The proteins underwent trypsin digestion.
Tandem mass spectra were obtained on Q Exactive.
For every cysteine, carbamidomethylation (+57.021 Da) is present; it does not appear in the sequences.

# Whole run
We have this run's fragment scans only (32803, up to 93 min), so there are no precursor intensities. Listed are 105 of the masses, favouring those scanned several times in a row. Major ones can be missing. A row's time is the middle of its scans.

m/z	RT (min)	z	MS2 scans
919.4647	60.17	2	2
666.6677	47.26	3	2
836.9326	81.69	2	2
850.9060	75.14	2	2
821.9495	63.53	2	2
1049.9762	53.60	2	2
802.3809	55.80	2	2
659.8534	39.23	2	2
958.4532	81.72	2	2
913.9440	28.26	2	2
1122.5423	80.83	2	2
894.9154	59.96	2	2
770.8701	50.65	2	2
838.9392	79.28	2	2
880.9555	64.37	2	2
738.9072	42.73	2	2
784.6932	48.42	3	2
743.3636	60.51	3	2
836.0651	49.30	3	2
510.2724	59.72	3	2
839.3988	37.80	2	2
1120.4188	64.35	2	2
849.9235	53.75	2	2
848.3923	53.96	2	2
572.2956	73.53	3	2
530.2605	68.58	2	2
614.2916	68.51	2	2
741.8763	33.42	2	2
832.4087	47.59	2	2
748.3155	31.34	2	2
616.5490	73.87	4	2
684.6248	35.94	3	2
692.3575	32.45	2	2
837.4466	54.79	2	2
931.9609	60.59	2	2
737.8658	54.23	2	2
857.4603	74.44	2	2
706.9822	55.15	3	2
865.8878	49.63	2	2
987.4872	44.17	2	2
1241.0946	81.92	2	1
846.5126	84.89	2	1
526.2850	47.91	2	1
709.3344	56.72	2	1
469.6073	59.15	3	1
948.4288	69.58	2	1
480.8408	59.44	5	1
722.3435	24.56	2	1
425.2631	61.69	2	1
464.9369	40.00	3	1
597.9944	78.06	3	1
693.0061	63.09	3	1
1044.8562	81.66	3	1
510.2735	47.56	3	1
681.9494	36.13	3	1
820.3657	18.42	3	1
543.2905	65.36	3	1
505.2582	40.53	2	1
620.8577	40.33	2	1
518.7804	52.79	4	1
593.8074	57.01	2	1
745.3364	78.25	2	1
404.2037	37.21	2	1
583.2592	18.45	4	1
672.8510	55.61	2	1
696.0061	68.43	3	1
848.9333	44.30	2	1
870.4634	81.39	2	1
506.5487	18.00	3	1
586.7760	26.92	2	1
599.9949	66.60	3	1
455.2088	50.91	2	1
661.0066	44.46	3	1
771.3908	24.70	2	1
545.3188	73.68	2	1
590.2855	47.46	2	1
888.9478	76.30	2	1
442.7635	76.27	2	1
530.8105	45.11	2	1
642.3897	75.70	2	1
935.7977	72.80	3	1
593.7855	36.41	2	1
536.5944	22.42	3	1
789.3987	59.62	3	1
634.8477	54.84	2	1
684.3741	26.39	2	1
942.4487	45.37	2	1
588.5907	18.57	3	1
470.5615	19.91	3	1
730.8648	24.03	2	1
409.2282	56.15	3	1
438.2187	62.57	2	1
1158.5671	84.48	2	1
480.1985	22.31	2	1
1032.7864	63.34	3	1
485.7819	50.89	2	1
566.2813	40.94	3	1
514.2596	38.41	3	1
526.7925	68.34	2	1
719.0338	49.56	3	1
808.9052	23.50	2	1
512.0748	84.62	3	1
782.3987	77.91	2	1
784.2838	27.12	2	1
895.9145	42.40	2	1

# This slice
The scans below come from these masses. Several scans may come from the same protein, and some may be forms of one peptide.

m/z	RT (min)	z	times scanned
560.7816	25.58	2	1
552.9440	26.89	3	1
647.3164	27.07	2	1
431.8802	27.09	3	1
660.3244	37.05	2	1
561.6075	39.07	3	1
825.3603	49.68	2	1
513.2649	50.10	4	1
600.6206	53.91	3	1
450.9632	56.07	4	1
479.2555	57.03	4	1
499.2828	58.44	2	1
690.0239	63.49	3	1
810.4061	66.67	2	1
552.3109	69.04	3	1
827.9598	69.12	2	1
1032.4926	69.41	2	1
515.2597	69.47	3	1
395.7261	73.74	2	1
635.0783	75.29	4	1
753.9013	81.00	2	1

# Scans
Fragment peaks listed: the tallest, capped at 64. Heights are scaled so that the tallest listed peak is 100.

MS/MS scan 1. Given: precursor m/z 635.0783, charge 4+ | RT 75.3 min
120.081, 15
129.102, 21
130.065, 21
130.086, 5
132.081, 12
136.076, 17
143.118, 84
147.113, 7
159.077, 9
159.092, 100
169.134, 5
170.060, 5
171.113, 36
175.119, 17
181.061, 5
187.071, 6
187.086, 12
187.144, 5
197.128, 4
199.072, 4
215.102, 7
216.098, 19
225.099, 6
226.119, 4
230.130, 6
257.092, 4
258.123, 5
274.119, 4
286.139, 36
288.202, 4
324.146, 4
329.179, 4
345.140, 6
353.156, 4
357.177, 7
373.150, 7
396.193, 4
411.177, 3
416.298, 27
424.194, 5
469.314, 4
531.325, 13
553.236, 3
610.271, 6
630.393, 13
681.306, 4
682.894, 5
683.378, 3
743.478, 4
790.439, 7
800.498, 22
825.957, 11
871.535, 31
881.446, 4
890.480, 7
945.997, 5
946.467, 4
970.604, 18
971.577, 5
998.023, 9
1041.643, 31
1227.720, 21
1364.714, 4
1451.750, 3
Peptide call: AVDAWSQEAGASHWAVAGLVDKIR (confidence 99%)
Fragment annotation:
143.118	a2
159.077	AS internal
159.092	W immonium
171.113	b2
175.119	y1
187.071	DA internal
215.102	VD internal
216.098	SQ internal
225.099	SH internal
230.130	AW-CO internal
258.123	AW internal
274.119	WS internal
286.139	b3
288.202	y2
324.146	HW internal
329.179	a4
345.140	SQE internal
353.156	GASH internal
357.177	b4
373.150	DAW internal
411.177	SHW internal
416.298	y3
531.325	y4
630.393	y5
682.894	y12 2+
743.478	y6
790.439	y15 2+
800.498	y7
825.957	y16 2+
871.535	y8
890.480	y17 2+
945.997	y18-NH3 2+
970.604	y9
998.023	y19 2+
1041.643	y10
1227.720	y11

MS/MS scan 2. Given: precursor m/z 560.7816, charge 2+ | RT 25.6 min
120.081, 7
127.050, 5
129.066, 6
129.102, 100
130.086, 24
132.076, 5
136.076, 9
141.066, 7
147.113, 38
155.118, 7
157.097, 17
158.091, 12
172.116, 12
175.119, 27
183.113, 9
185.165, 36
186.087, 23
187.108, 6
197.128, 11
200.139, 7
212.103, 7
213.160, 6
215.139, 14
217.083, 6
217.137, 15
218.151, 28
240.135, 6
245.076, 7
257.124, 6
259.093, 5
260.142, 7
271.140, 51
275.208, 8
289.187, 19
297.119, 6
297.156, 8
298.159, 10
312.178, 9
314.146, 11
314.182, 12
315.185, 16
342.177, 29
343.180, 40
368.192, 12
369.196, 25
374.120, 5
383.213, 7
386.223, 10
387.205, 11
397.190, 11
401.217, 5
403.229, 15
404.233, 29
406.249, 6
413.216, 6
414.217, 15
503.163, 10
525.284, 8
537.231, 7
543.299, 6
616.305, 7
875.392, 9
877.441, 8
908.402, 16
Peptide call: LVDEEEMKK (confidence 75%); or none of these (confidence 25%)
Fragment annotation:
129.102	y1-H2O
130.086	y1-NH3
147.113	y1
185.165	a2
213.160	b2
275.208	y2
397.190	y6 2+
406.249	y3
908.402	y7

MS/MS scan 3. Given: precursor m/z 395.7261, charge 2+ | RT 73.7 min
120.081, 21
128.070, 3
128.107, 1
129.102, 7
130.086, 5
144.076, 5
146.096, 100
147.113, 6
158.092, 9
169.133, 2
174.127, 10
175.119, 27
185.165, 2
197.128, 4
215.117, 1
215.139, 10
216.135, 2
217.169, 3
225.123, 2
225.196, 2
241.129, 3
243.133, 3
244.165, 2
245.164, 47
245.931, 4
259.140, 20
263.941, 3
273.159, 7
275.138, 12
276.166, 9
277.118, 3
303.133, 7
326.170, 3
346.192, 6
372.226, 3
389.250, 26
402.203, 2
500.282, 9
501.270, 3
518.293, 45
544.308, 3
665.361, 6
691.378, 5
Peptide call: KGSVQGSK (confidence 30%); or none of these (confidence 70%)
Fragment annotation:
129.102	y1-H2O
130.086	y1-NH3
147.113	y1
216.135	y2-H2O
273.159	b3
372.226	b4
402.203	y4-NH3
500.282	b5
501.270	y5-NH3
518.293	y5

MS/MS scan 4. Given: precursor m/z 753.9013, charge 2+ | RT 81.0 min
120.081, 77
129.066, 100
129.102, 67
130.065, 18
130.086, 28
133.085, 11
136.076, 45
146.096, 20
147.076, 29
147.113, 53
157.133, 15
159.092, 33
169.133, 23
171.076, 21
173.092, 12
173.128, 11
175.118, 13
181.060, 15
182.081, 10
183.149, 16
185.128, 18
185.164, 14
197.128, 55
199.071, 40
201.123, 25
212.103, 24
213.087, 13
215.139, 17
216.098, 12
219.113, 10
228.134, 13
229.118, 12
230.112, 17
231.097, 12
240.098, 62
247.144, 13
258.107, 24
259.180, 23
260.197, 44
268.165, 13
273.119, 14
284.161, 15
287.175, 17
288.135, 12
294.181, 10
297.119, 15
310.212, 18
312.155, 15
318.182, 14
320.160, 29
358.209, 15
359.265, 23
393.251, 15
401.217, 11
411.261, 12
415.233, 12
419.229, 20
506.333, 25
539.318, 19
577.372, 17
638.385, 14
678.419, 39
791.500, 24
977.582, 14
Peptide call: (ac)-SQGNTWLTAFVLK (confidence 80%); or none of these (confidence 20%)
Fragment annotation:
120.081	F immonium
129.102	y1-H2O
130.086	y1-NH3
147.113	y1
159.092	W immonium
230.112	a2
240.098	b2-H2O
258.107	b2
260.197	y2
273.119	GNT internal
297.119	b3-H2O
318.182	AFV internal
320.160	TAF internal
359.265	y3
401.217	TWL internal
419.229	TAFV internal
506.333	y4
577.372	y5
678.419	y6
791.500	y7
977.582	y8

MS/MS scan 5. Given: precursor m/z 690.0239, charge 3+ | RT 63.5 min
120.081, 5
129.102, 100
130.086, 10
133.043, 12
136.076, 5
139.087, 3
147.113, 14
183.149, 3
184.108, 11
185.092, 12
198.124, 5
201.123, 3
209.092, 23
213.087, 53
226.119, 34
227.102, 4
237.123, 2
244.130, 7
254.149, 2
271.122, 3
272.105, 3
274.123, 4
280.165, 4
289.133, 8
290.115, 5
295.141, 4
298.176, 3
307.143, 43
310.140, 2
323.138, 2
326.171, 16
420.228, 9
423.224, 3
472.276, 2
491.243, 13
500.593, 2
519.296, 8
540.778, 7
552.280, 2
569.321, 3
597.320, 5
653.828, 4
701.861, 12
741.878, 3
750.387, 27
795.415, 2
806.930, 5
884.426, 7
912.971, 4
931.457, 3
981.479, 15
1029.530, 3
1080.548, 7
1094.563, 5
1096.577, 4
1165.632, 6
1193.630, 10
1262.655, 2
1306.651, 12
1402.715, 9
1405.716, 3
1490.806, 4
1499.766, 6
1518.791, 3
Peptide call: DKPDLPPFARPEADVLCK (confidence 99%)
Fragment annotation:
120.081	F immonium
129.102	y1-H2O
130.086	y1-NH3
133.043	C(cam) immonium
147.113	y1
226.119	b2-H2O
227.102	b2-NH3
244.130	b2
289.133	y2-H2O
290.115	y2-NH3
307.143	y2
326.171	PDL internal
420.228	y3
423.224	PDLP internal
519.296	y4
569.321	PPFAR internal
701.861	y12 2+
741.878	y13-NH3 2+
750.387	y13 2+
806.930	y14 2+
912.971	y16 2+
931.457	y8
1402.715	y12
1499.766	y13

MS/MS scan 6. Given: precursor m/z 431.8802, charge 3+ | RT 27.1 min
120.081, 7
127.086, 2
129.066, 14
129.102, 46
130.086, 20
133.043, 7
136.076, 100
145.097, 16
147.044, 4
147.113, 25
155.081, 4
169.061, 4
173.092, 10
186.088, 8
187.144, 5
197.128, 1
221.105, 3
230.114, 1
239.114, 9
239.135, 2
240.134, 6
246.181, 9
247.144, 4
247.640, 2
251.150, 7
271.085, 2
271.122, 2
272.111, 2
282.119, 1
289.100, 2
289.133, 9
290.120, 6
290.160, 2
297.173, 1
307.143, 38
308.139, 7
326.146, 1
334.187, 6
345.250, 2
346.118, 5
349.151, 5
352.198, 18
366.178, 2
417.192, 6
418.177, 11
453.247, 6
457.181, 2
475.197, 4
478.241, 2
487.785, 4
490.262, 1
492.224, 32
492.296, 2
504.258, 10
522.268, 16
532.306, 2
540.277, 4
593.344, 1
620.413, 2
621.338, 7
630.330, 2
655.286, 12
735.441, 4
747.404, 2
Peptide call: TLHTSVYGQCK (confidence 99%)
Fragment annotation:
129.102	y1-H2O
130.086	y1-NH3
133.043	C(cam) immonium
136.076	Y immonium
147.113	y1
186.088	GQ internal
187.144	a2
197.128	b2-H2O
221.105	HT-H2O internal
239.114	HT internal
251.150	LH internal
289.133	y2-H2O
290.120	y2-NH3
307.143	y2
326.146	HTS internal
334.187	b3-H2O
346.118	GQC internal
349.151	YGQ internal
352.198	b3
417.192	y3-H2O
418.177	y3-NH3
453.247	b4
475.197	y4-NH3
492.224	y4
522.268	b5-H2O
540.277	b5
621.338	b6-H2O
655.286	y5
Probably mixed in: GATAEKDKFVVK (3+), giving b2 129.066, b3 230.114, y2 246.181, y3 345.250, y5 620.413, y6 735.441

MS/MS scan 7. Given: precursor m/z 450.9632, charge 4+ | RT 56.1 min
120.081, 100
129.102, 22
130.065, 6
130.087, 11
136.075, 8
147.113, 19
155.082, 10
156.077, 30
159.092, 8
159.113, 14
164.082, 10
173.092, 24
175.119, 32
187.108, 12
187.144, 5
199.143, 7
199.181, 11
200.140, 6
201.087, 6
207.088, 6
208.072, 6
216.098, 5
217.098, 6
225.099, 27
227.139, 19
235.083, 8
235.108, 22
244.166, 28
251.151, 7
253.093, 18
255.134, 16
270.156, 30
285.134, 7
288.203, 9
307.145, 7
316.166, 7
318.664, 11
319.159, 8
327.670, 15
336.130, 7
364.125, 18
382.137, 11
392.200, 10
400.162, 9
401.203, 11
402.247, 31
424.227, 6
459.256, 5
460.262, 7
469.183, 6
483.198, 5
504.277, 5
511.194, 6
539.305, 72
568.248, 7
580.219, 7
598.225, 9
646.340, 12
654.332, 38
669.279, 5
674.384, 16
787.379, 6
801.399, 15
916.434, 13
Peptide call: AEDHFSVVDFN(deam)HNIR (confidence 99%)
Fragment annotation:
120.081	F immonium
159.113	SV-CO internal
173.092	a2
175.119	y1
187.108	SV internal
199.143	VV internal
201.087	b2
217.098	FS-H2O internal
225.099	DH-CO internal
235.108	FS internal
253.093	DH internal
270.156	y4 2+
285.134	HF internal
288.203	y2
319.159	y5-NH3 2+
327.670	y5 2+
364.125	EDH-H2O internal
382.137	EDH internal
400.162	DHF internal
401.203	y6 2+
402.247	y3
539.305	y4
654.332	y5
801.399	y6
916.434	y7

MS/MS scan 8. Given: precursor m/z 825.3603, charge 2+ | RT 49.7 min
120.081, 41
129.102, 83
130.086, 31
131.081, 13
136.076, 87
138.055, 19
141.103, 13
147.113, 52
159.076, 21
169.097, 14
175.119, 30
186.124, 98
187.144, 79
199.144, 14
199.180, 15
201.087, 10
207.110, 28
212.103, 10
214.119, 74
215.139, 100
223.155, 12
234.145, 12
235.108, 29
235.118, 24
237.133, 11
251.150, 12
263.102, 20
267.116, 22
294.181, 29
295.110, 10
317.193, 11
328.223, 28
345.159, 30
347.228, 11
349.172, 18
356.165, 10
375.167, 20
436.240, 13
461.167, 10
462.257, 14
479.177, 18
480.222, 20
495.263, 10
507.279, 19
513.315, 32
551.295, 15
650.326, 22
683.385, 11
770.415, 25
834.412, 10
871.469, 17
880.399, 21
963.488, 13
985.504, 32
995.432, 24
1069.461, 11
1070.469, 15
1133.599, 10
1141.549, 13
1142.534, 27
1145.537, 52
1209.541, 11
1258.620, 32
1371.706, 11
Peptide call: NVMYFN(deam)GNSDASTTK (confidence 70%); or none of these (confidence 30%)
Fragment annotation:
120.081	F immonium
129.102	y1-H2O
130.086	y1-NH3
136.076	Y immonium
147.113	y1
186.124	a2
214.119	b2
345.159	b3
436.240	y4
507.279	y5
880.399	y9
995.432	y10

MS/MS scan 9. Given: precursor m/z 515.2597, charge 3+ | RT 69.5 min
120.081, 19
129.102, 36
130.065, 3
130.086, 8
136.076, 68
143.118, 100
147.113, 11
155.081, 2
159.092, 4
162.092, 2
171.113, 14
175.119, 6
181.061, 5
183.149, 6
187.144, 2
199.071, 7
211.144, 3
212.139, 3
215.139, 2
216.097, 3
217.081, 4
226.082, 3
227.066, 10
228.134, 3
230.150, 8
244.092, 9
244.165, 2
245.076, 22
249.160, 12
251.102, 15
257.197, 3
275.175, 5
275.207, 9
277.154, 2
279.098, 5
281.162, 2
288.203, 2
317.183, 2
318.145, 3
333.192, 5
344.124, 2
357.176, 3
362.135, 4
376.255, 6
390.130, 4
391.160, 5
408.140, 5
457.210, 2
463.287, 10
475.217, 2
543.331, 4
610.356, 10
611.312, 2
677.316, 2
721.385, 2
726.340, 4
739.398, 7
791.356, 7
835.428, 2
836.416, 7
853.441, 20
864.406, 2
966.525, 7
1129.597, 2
Peptide call: GIEDYINEFSTKK (confidence 99%)
Fragment annotation:
120.081	F immonium
129.102	y1-H2O
130.086	y1-NH3
136.076	Y immonium
143.118	a2
147.113	y1
171.113	b2
212.139	TK-H2O internal
216.097	NE-CO internal
217.081	ED-CO internal
226.082	NE-H2O internal
227.066	ED-H2O internal
228.134	IN internal
230.150	TK internal
244.092	NE internal
245.076	ED internal
249.160	YI-CO internal
251.102	DY-CO internal
257.197	y2-H2O
275.207	y2
277.154	YI internal
279.098	DY internal
317.183	STK internal
357.176	INE internal
376.255	y3
390.130	EDY-H2O internal
391.160	NEF internal
408.140	EDY internal
463.287	y4
610.356	y5
721.385	y6-H2O
739.398	y6
835.428	y7-H2O
836.416	y7-NH3
853.441	y7
966.525	y8
1129.597	y9

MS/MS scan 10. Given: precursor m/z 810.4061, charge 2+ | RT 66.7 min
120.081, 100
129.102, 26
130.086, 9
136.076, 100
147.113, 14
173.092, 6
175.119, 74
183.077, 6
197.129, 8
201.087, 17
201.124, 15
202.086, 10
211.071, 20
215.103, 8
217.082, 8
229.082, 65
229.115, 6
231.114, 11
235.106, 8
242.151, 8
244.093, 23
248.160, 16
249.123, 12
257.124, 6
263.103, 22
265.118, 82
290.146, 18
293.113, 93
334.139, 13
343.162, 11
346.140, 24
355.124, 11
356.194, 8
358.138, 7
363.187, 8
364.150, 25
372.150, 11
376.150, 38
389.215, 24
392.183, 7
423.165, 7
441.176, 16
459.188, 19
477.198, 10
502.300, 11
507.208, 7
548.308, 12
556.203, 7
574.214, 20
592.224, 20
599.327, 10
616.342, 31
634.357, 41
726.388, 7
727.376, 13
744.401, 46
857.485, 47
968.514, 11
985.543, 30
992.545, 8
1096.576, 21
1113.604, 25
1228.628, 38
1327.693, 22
Peptide call: YEVDQQIQNIVDR (confidence 99%)
Fragment annotation:
136.076	Y immonium
175.119	y1
215.103	VD internal
242.151	QI internal
244.093	DQ internal
257.124	QQ internal
265.118	a2
290.146	y2
293.113	b2
343.162	VDQ internal
356.194	IQN internal
372.150	DQQ internal
389.215	y3
392.183	b3
502.300	y4
507.208	b4
616.342	y5
726.388	y6-H2O
727.376	y6-NH3
744.401	y6
857.485	y7
968.514	y8-NH3
985.543	y8
1096.576	y9-NH3
1113.604	y9
1228.628	y10
1327.693	y11

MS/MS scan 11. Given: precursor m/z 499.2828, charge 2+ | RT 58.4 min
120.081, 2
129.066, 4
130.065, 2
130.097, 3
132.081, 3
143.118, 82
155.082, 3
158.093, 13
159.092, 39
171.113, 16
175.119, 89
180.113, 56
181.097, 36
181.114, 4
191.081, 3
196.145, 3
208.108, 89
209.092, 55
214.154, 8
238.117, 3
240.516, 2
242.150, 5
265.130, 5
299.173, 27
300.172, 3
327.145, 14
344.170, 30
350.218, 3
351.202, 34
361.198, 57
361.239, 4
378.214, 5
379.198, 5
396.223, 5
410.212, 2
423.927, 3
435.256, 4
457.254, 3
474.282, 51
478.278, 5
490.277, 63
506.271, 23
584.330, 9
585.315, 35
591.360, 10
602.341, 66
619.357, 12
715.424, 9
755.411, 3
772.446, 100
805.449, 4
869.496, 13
Peptide call: QPGLQIWR (confidence 99%)
Fragment annotation:
143.118	GL-CO internal
155.082	PG internal
158.093	y1-NH3
159.092	W immonium
171.113	GL internal
175.119	y1
208.108	b2-H2O
209.092	b2-NH3
214.154	LQ-CO internal
242.150	LQ internal
265.130	b3-H2O
299.173	GLQ internal
300.172	IW internal
344.170	y2-NH3
361.198	y2
378.214	b4-H2O
379.198	b4-NH3
396.223	b4
435.256	y7 2+
457.254	y3-NH3
474.282	y3
490.277	precursor-H2O 2+
506.271	b5-H2O
584.330	y4-H2O
585.315	y4-NH3
602.341	y4
619.357	b6-H2O
715.424	y5
755.411	y6-NH3
772.446	y6
869.496	y7

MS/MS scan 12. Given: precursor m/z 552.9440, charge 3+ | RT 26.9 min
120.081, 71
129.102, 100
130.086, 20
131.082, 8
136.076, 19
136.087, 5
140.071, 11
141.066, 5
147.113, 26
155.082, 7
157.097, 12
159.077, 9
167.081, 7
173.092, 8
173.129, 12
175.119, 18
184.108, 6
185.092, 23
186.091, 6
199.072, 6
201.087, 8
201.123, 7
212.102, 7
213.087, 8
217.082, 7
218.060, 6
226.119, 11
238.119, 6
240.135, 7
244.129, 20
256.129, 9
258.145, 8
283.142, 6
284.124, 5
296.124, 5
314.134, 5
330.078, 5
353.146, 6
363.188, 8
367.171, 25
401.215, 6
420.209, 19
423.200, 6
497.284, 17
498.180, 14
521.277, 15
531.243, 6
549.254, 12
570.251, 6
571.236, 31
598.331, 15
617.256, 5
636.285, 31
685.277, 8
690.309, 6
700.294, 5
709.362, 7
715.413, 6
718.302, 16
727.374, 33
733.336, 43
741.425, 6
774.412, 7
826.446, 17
Peptide call: QTASAEDKVETPRPQ (confidence 90%)
Fragment annotation:
212.102	b2-H2O
213.087	b2-NH3
226.119	y2-H2O
244.129	y2
283.142	b3-H2O
284.124	b3-NH3
497.284	y4
570.251	b6-H2O
571.236	b6-NH3
598.331	y5
685.277	b7-H2O
709.362	y6-H2O
727.374	y6
826.446	y7

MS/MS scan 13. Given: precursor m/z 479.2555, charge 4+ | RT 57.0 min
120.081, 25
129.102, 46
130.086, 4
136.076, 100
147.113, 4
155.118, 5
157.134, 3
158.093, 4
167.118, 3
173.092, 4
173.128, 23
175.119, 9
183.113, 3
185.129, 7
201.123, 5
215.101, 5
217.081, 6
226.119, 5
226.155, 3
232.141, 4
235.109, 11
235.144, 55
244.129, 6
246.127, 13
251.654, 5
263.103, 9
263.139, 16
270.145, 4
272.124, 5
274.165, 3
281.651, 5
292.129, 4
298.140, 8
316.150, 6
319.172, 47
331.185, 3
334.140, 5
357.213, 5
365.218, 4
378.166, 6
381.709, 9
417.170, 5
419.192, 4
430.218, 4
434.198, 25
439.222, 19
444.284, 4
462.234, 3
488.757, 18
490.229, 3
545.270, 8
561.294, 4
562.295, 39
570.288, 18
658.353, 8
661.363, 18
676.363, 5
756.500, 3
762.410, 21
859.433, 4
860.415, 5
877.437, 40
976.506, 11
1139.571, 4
Peptide call: IKDFATVYVDTVKDSGR (confidence 99%)
Fragment annotation:
120.081	F immonium
136.076	Y immonium
158.093	y1-NH3
173.092	AT internal
173.128	TV-CO internal
175.119	y1
183.113	TV-H2O internal
201.123	TV internal
215.101	VD internal
217.081	DT internal
232.141	y2
235.109	DF-CO internal
235.144	VY-CO internal
244.129	b4-NH3 2+
263.103	DF internal
263.139	VY internal
281.651	y5 2+
298.140	VDT-H2O internal
316.150	VDT internal
319.172	y3
331.185	y6 2+
334.140	DFA internal
357.213	b3
378.166	YVD internal
381.709	y7 2+
417.170	y4-NH3
430.218	y8-H2O 2+
434.198	y4
439.222	y8 2+
462.234	KDFA internal
488.757	y9 2+
545.270	y5-NH3
562.295	y5
570.288	y10 2+
658.353	b6-H2O
661.363	y6
676.363	b6
762.410	y7
859.433	y8-H2O
860.415	y8-NH3
877.437	y8
976.506	y9
1139.571	y10

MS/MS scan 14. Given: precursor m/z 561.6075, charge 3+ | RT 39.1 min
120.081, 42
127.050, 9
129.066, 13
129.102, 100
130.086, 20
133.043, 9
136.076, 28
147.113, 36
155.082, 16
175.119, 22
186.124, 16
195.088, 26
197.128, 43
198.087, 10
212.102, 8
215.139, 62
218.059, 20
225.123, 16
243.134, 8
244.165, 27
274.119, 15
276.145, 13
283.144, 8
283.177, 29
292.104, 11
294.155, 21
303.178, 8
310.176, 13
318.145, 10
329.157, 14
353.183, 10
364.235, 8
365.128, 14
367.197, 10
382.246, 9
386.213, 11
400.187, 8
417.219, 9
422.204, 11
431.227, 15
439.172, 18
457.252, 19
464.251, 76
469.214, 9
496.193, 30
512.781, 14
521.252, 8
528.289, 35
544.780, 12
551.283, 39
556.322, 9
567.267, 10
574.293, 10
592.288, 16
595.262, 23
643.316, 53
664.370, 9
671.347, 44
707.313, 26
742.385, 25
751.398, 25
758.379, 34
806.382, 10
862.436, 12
Peptide call: DWHGVPGKVDAAM(ox)AGR (confidence 90%)
Fragment annotation:
175.119	y1
274.119	a2
303.178	y3
386.213	y4-CH4SO
439.172	b3
457.252	y5-CH4SO
496.193	b4
512.781	y11-CH4SO 2+
521.252	y5
528.289	y6-CH4SO
544.780	y11 2+
567.267	a5
592.288	y6
595.262	b5
643.316	y7-CH4SO
707.313	y7
742.385	y8-CH4SO
806.382	y8

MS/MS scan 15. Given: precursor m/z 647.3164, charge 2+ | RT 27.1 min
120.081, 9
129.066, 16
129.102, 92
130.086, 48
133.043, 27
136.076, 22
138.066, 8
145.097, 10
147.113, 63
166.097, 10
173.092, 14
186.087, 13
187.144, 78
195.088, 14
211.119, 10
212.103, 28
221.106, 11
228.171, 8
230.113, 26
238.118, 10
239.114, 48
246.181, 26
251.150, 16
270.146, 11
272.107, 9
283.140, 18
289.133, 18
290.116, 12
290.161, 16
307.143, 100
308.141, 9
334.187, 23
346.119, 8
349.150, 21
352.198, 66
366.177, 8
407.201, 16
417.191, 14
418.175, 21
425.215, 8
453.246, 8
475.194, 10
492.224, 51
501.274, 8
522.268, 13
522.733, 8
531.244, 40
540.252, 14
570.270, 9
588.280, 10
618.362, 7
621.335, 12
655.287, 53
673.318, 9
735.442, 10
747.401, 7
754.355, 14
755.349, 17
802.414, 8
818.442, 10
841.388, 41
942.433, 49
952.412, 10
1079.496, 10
Same neutral mass as scan 6, in a different charge state and at about the same time. The peaks in common include scan 6's b3, b4, y1, y2, y4 and y5.
Peptide call: TLHTSVYGQCK (confidence 99%)
Fragment annotation:
129.102	y1-H2O
130.086	y1-NH3
133.043	C(cam) immonium
136.076	Y immonium
147.113	y1
186.087	GQ internal
187.144	a2
211.119	HT-CO internal
239.114	HT internal
251.150	LH internal
289.133	y2-H2O
290.116	y2-NH3
307.143	y2
334.187	b3-H2O
346.119	GQC internal
349.150	YGQ internal
352.198	b3
417.191	y3-H2O
418.175	y3-NH3
425.215	HTSV internal
453.246	b4
475.194	y4-NH3
492.224	y4
522.268	b5-H2O
531.244	y9-H2O 2+
540.252	y9 2+
588.280	y10-NH3 2+
621.335	b6-H2O
655.287	y5
754.355	y6
802.414	b7
841.388	y7
942.433	y8
1079.496	y9

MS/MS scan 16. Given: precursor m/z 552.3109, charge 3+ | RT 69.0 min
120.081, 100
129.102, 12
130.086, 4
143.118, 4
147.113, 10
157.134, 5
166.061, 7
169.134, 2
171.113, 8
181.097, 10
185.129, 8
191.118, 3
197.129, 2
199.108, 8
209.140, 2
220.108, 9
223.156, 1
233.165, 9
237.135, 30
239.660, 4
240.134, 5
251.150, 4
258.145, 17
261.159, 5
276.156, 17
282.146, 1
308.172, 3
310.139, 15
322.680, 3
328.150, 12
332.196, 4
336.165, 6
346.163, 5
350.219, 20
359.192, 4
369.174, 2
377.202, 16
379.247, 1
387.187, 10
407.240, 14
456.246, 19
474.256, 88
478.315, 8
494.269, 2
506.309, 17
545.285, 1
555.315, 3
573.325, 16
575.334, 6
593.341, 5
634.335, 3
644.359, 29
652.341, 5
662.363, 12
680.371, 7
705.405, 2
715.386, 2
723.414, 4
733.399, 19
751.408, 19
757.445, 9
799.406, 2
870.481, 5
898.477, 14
Peptide call: VHLGVSSAFLAVPTEK (confidence 99%)
Fragment annotation:
120.081	F immonium
129.102	y1-H2O
130.086	y1-NH3
143.118	LG-CO internal
147.113	y1
157.134	LA-CO internal
169.134	VP-CO internal
171.113	LG internal
181.097	PT-H2O internal
185.129	LA internal
197.129	VP internal
199.108	PT internal
209.140	a2
223.156	HL-CO internal
233.165	FL-CO internal
237.135	b2
251.150	HL internal
258.145	y2-H2O
261.159	FL internal
276.156	y2
308.172	HLG internal
310.139	PTE-H2O internal
322.680	y6 2+
328.150	PTE internal
332.196	AFL internal
350.219	b3
359.192	y3-H2O
377.202	y3
379.247	a4
407.240	b4
456.246	y4-H2O
474.256	y4
478.315	a5
506.309	b5
555.315	y5-H2O
573.325	y5
575.334	b6-H2O
593.341	b6
644.359	y6
662.363	b7-H2O
680.371	b7
723.414	a8
733.399	b8-H2O
751.408	b8
757.445	y7
870.481	a9
898.477	b9

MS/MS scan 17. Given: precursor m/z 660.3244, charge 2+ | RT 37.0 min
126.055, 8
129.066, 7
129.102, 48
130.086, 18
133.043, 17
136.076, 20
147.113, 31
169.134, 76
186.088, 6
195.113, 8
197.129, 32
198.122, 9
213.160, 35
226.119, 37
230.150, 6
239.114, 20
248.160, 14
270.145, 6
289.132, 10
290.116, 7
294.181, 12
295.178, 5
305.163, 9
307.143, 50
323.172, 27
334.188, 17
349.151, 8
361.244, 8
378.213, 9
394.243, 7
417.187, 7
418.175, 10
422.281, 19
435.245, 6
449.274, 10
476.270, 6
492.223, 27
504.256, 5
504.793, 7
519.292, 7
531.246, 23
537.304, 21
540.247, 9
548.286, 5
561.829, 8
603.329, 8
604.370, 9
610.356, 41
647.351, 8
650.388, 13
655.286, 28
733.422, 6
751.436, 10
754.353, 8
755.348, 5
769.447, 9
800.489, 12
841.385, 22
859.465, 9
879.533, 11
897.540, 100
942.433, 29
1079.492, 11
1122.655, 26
Relative to scan 6, the neutral mass is about 26.02 Da heavier. Shared peaks include that scan's y1, y2, y4 and y5. Moved by the same mass: that scan's b3 to 378.213.
Peptide call: (+26)-TLHTSVYGQCK (confidence 90%)
Fragment annotation:
129.102	y1-H2O
130.086	y1-NH3
133.043	C(cam) immonium
136.076	Y immonium
147.113	y1
213.160	a2
289.132	y2-H2O
290.116	y2-NH3
307.143	y2
349.151	YGQ internal
378.213	b3
418.175	y3-NH3
492.223	y4
531.246	y9-H2O 2+
540.247	y9 2+
548.286	b5-H2O
647.351	b6-H2O
655.286	y5
754.353	y6
841.385	y7
942.433	y8
1079.492	y9

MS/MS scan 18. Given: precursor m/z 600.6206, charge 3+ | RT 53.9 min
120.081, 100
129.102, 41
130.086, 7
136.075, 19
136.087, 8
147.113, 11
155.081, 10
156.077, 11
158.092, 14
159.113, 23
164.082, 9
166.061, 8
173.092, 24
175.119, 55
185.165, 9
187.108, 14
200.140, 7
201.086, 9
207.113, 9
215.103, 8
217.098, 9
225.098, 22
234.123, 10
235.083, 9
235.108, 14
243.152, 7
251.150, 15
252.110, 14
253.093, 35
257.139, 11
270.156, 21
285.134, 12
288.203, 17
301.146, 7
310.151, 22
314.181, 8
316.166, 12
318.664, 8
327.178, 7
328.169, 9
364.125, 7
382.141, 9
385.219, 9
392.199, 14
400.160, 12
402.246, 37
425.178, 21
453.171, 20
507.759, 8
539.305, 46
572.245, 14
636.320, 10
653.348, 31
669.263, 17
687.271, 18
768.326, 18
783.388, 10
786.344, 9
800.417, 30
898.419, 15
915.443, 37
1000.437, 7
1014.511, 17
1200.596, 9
Compared with scan 7, the neutral mass is about 0.98 Da lighter. The peaks in common include that scan's b2, y1, y2, y3, y4 and y4 2+. Shifted by that mass, divided by the ion's charge: that scan's y5 to 653.348, y5 2+ to 327.178, y6 to 800.417, y7 to 915.443.
Peptide call: AEDHFSVVDFNHNIR (confidence 99%)
Fragment annotation:
120.081	F immonium
158.092	y1-NH3
159.113	SV-CO internal
173.092	a2
175.119	y1
187.108	SV internal
201.086	b2
207.113	FS-CO internal
215.103	VD internal
217.098	FS-H2O internal
225.098	DH-CO internal
235.108	FS internal
252.110	NH internal
253.093	DH internal
257.139	HF-CO internal
270.156	y4 2+
285.134	HF internal
288.203	y2
318.664	y5-NH3 2+
327.178	y5 2+
385.219	y3-NH3
392.199	y6-NH3 2+
400.160	DHF internal
402.246	y3
425.178	a4
453.171	b4
507.759	y8 2+
539.305	y4
636.320	y5-NH3
653.348	y5
669.263	b6-H2O
687.271	b6
768.326	b7-H2O
783.388	y6-NH3
786.344	b7
800.417	y6
898.419	y7-NH3
915.443	y7
1000.437	b9
1014.511	y8

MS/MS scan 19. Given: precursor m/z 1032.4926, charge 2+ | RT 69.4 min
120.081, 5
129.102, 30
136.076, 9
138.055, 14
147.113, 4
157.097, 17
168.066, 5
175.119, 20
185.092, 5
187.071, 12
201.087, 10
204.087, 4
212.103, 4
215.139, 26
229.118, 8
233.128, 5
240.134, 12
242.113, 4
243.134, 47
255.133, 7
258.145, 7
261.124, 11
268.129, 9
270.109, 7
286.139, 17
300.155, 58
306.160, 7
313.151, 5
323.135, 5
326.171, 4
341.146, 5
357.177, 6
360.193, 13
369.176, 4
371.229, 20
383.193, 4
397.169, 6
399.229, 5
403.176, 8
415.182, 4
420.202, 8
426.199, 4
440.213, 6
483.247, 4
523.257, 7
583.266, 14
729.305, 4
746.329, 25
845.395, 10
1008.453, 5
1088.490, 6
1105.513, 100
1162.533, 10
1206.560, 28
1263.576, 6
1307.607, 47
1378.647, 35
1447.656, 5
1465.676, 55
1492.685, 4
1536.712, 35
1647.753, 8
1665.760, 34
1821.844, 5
Peptide call: LEGVEASATTPYVYYNMR (confidence 99%)
Fragment annotation:
129.102	GV-CO internal
136.076	Y immonium
157.097	GV internal
175.119	y1
187.071	EG internal
201.087	EA internal
215.139	a2
229.118	VE internal
233.128	PY-CO internal
243.134	b2
261.124	PY internal
268.129	EGV-H2O internal
286.139	EGV internal
300.155	b3
306.160	y2
357.177	GVEA internal
360.193	PYV internal
403.176	y3-NH3
415.182	EGVE internal
420.202	y3
426.199	YVY internal
523.257	PYVY internal
583.266	y4
729.305	y5-NH3
746.329	y5
845.395	y6
1008.453	y7
1088.490	y8-NH3
1105.513	y8
1206.560	y9
1307.607	y10
1378.647	y11
1447.656	y12-H2O
1465.676	y12
1536.712	y13
1647.753	y14-H2O
1665.760	y14
1821.844	y16

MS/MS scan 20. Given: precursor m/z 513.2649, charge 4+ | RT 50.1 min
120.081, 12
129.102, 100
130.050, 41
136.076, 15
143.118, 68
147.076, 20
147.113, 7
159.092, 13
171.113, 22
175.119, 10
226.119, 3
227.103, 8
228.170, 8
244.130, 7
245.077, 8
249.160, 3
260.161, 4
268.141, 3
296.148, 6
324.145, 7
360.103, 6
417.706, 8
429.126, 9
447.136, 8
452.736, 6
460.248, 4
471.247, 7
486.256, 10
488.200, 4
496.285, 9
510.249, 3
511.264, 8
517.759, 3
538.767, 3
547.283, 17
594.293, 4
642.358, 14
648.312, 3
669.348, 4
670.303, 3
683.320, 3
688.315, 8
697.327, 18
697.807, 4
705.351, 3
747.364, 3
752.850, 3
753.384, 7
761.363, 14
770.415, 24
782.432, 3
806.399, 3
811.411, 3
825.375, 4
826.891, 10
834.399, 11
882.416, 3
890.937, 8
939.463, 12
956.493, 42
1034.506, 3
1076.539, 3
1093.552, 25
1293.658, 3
Peptide call: VAVKDEDSIHWQRPEIQ (confidence 99%)
Fragment annotation:
130.050	y1-NH3
143.118	a2
147.076	y1
159.092	W immonium
171.113	b2
227.103	PE internal
228.170	VK internal
244.130	KD internal
245.077	DE internal
260.161	y2
296.148	HW-CO internal
324.145	HW internal
360.103	DED internal
447.136	DEDS internal
471.247	WQR internal
486.256	y4
488.200	KDED internal
496.285	RPEI internal
511.264	QRPE internal
538.767	b10-H2O 2+
547.283	y8 2+
594.293	y14 3+
753.384	y6-NH3
770.415	y6
826.891	y13 2+
882.416	y14-NH3 2+
890.937	y14 2+
956.493	y7
1076.539	b10-H2O
1093.552	y8
1293.658	y10

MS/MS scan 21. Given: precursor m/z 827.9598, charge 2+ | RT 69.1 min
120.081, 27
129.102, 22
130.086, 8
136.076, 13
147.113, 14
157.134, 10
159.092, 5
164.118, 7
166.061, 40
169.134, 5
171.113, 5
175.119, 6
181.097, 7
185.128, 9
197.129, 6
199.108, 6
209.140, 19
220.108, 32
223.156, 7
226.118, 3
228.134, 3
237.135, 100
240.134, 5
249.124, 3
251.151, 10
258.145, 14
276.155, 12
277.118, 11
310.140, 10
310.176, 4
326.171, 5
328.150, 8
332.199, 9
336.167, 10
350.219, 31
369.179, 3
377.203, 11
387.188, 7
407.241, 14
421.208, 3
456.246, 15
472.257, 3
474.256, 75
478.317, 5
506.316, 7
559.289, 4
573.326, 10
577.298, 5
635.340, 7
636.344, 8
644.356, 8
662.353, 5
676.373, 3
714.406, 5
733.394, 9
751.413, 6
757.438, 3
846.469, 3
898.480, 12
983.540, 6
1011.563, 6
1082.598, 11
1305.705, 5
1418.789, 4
The same neutral mass as scan 16, at another charge and at about the same time. Shared peaks include that scan's b9, y1, y2, y3, y4, y5, y6 and y7.
Peptide call: VHLGVSSAFLAVPTEK (confidence 99%)
Fragment annotation:
120.081	F immonium
129.102	y1-H2O
130.086	y1-NH3
147.113	y1
157.134	LA-CO internal
169.134	VP-CO internal
171.113	LG internal
181.097	PT-H2O internal
185.128	LA internal
197.129	VP internal
199.108	PT internal
209.140	a2
223.156	HL-CO internal
237.135	b2
251.151	HL internal
258.145	y2-H2O
276.155	y2
310.140	PTE-H2O internal
328.150	PTE internal
332.199	AFL internal
350.219	b3
377.203	y3
407.241	b4
456.246	y4-H2O
474.256	y4
573.326	y5
644.356	y6
733.394	b8-H2O
751.413	b8
757.438	y7
898.480	b9
1011.563	b10
1082.598	b11
1305.705	y13
1418.789	y14

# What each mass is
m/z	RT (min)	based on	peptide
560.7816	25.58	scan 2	LVDEEEMKK (uncertain)
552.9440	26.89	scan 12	QTASAEDKVETPRPQ
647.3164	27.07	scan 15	TLHTSVYGQCK
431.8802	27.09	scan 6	TLHTSVYGQCK
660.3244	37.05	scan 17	(+26)-TLHTSVYGQCK
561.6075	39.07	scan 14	DWHGVPGKVDAAM(ox)AGR
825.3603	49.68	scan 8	NVMYFN(deam)GNSDASTTK (uncertain)
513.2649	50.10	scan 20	VAVKDEDSIHWQRPEIQ
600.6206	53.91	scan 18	AEDHFSVVDFNHNIR
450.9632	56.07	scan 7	AEDHFSVVDFN(deam)HNIR
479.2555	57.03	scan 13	IKDFATVYVDTVKDSGR
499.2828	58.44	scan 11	QPGLQIWR
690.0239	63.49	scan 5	DKPDLPPFARPEADVLCK
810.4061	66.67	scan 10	YEVDQQIQNIVDR
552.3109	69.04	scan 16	VHLGVSSAFLAVPTEK
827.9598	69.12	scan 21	VHLGVSSAFLAVPTEK
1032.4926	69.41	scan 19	LEGVEASATTPYVYYNMR
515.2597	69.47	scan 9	GIEDYINEFSTKK
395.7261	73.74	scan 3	KGSVQGSK (only a guess)
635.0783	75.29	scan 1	AVDAWSQEAGASHWAVAGLVDKIR
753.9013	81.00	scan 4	(ac)-SQGNTWLTAFVLK (uncertain)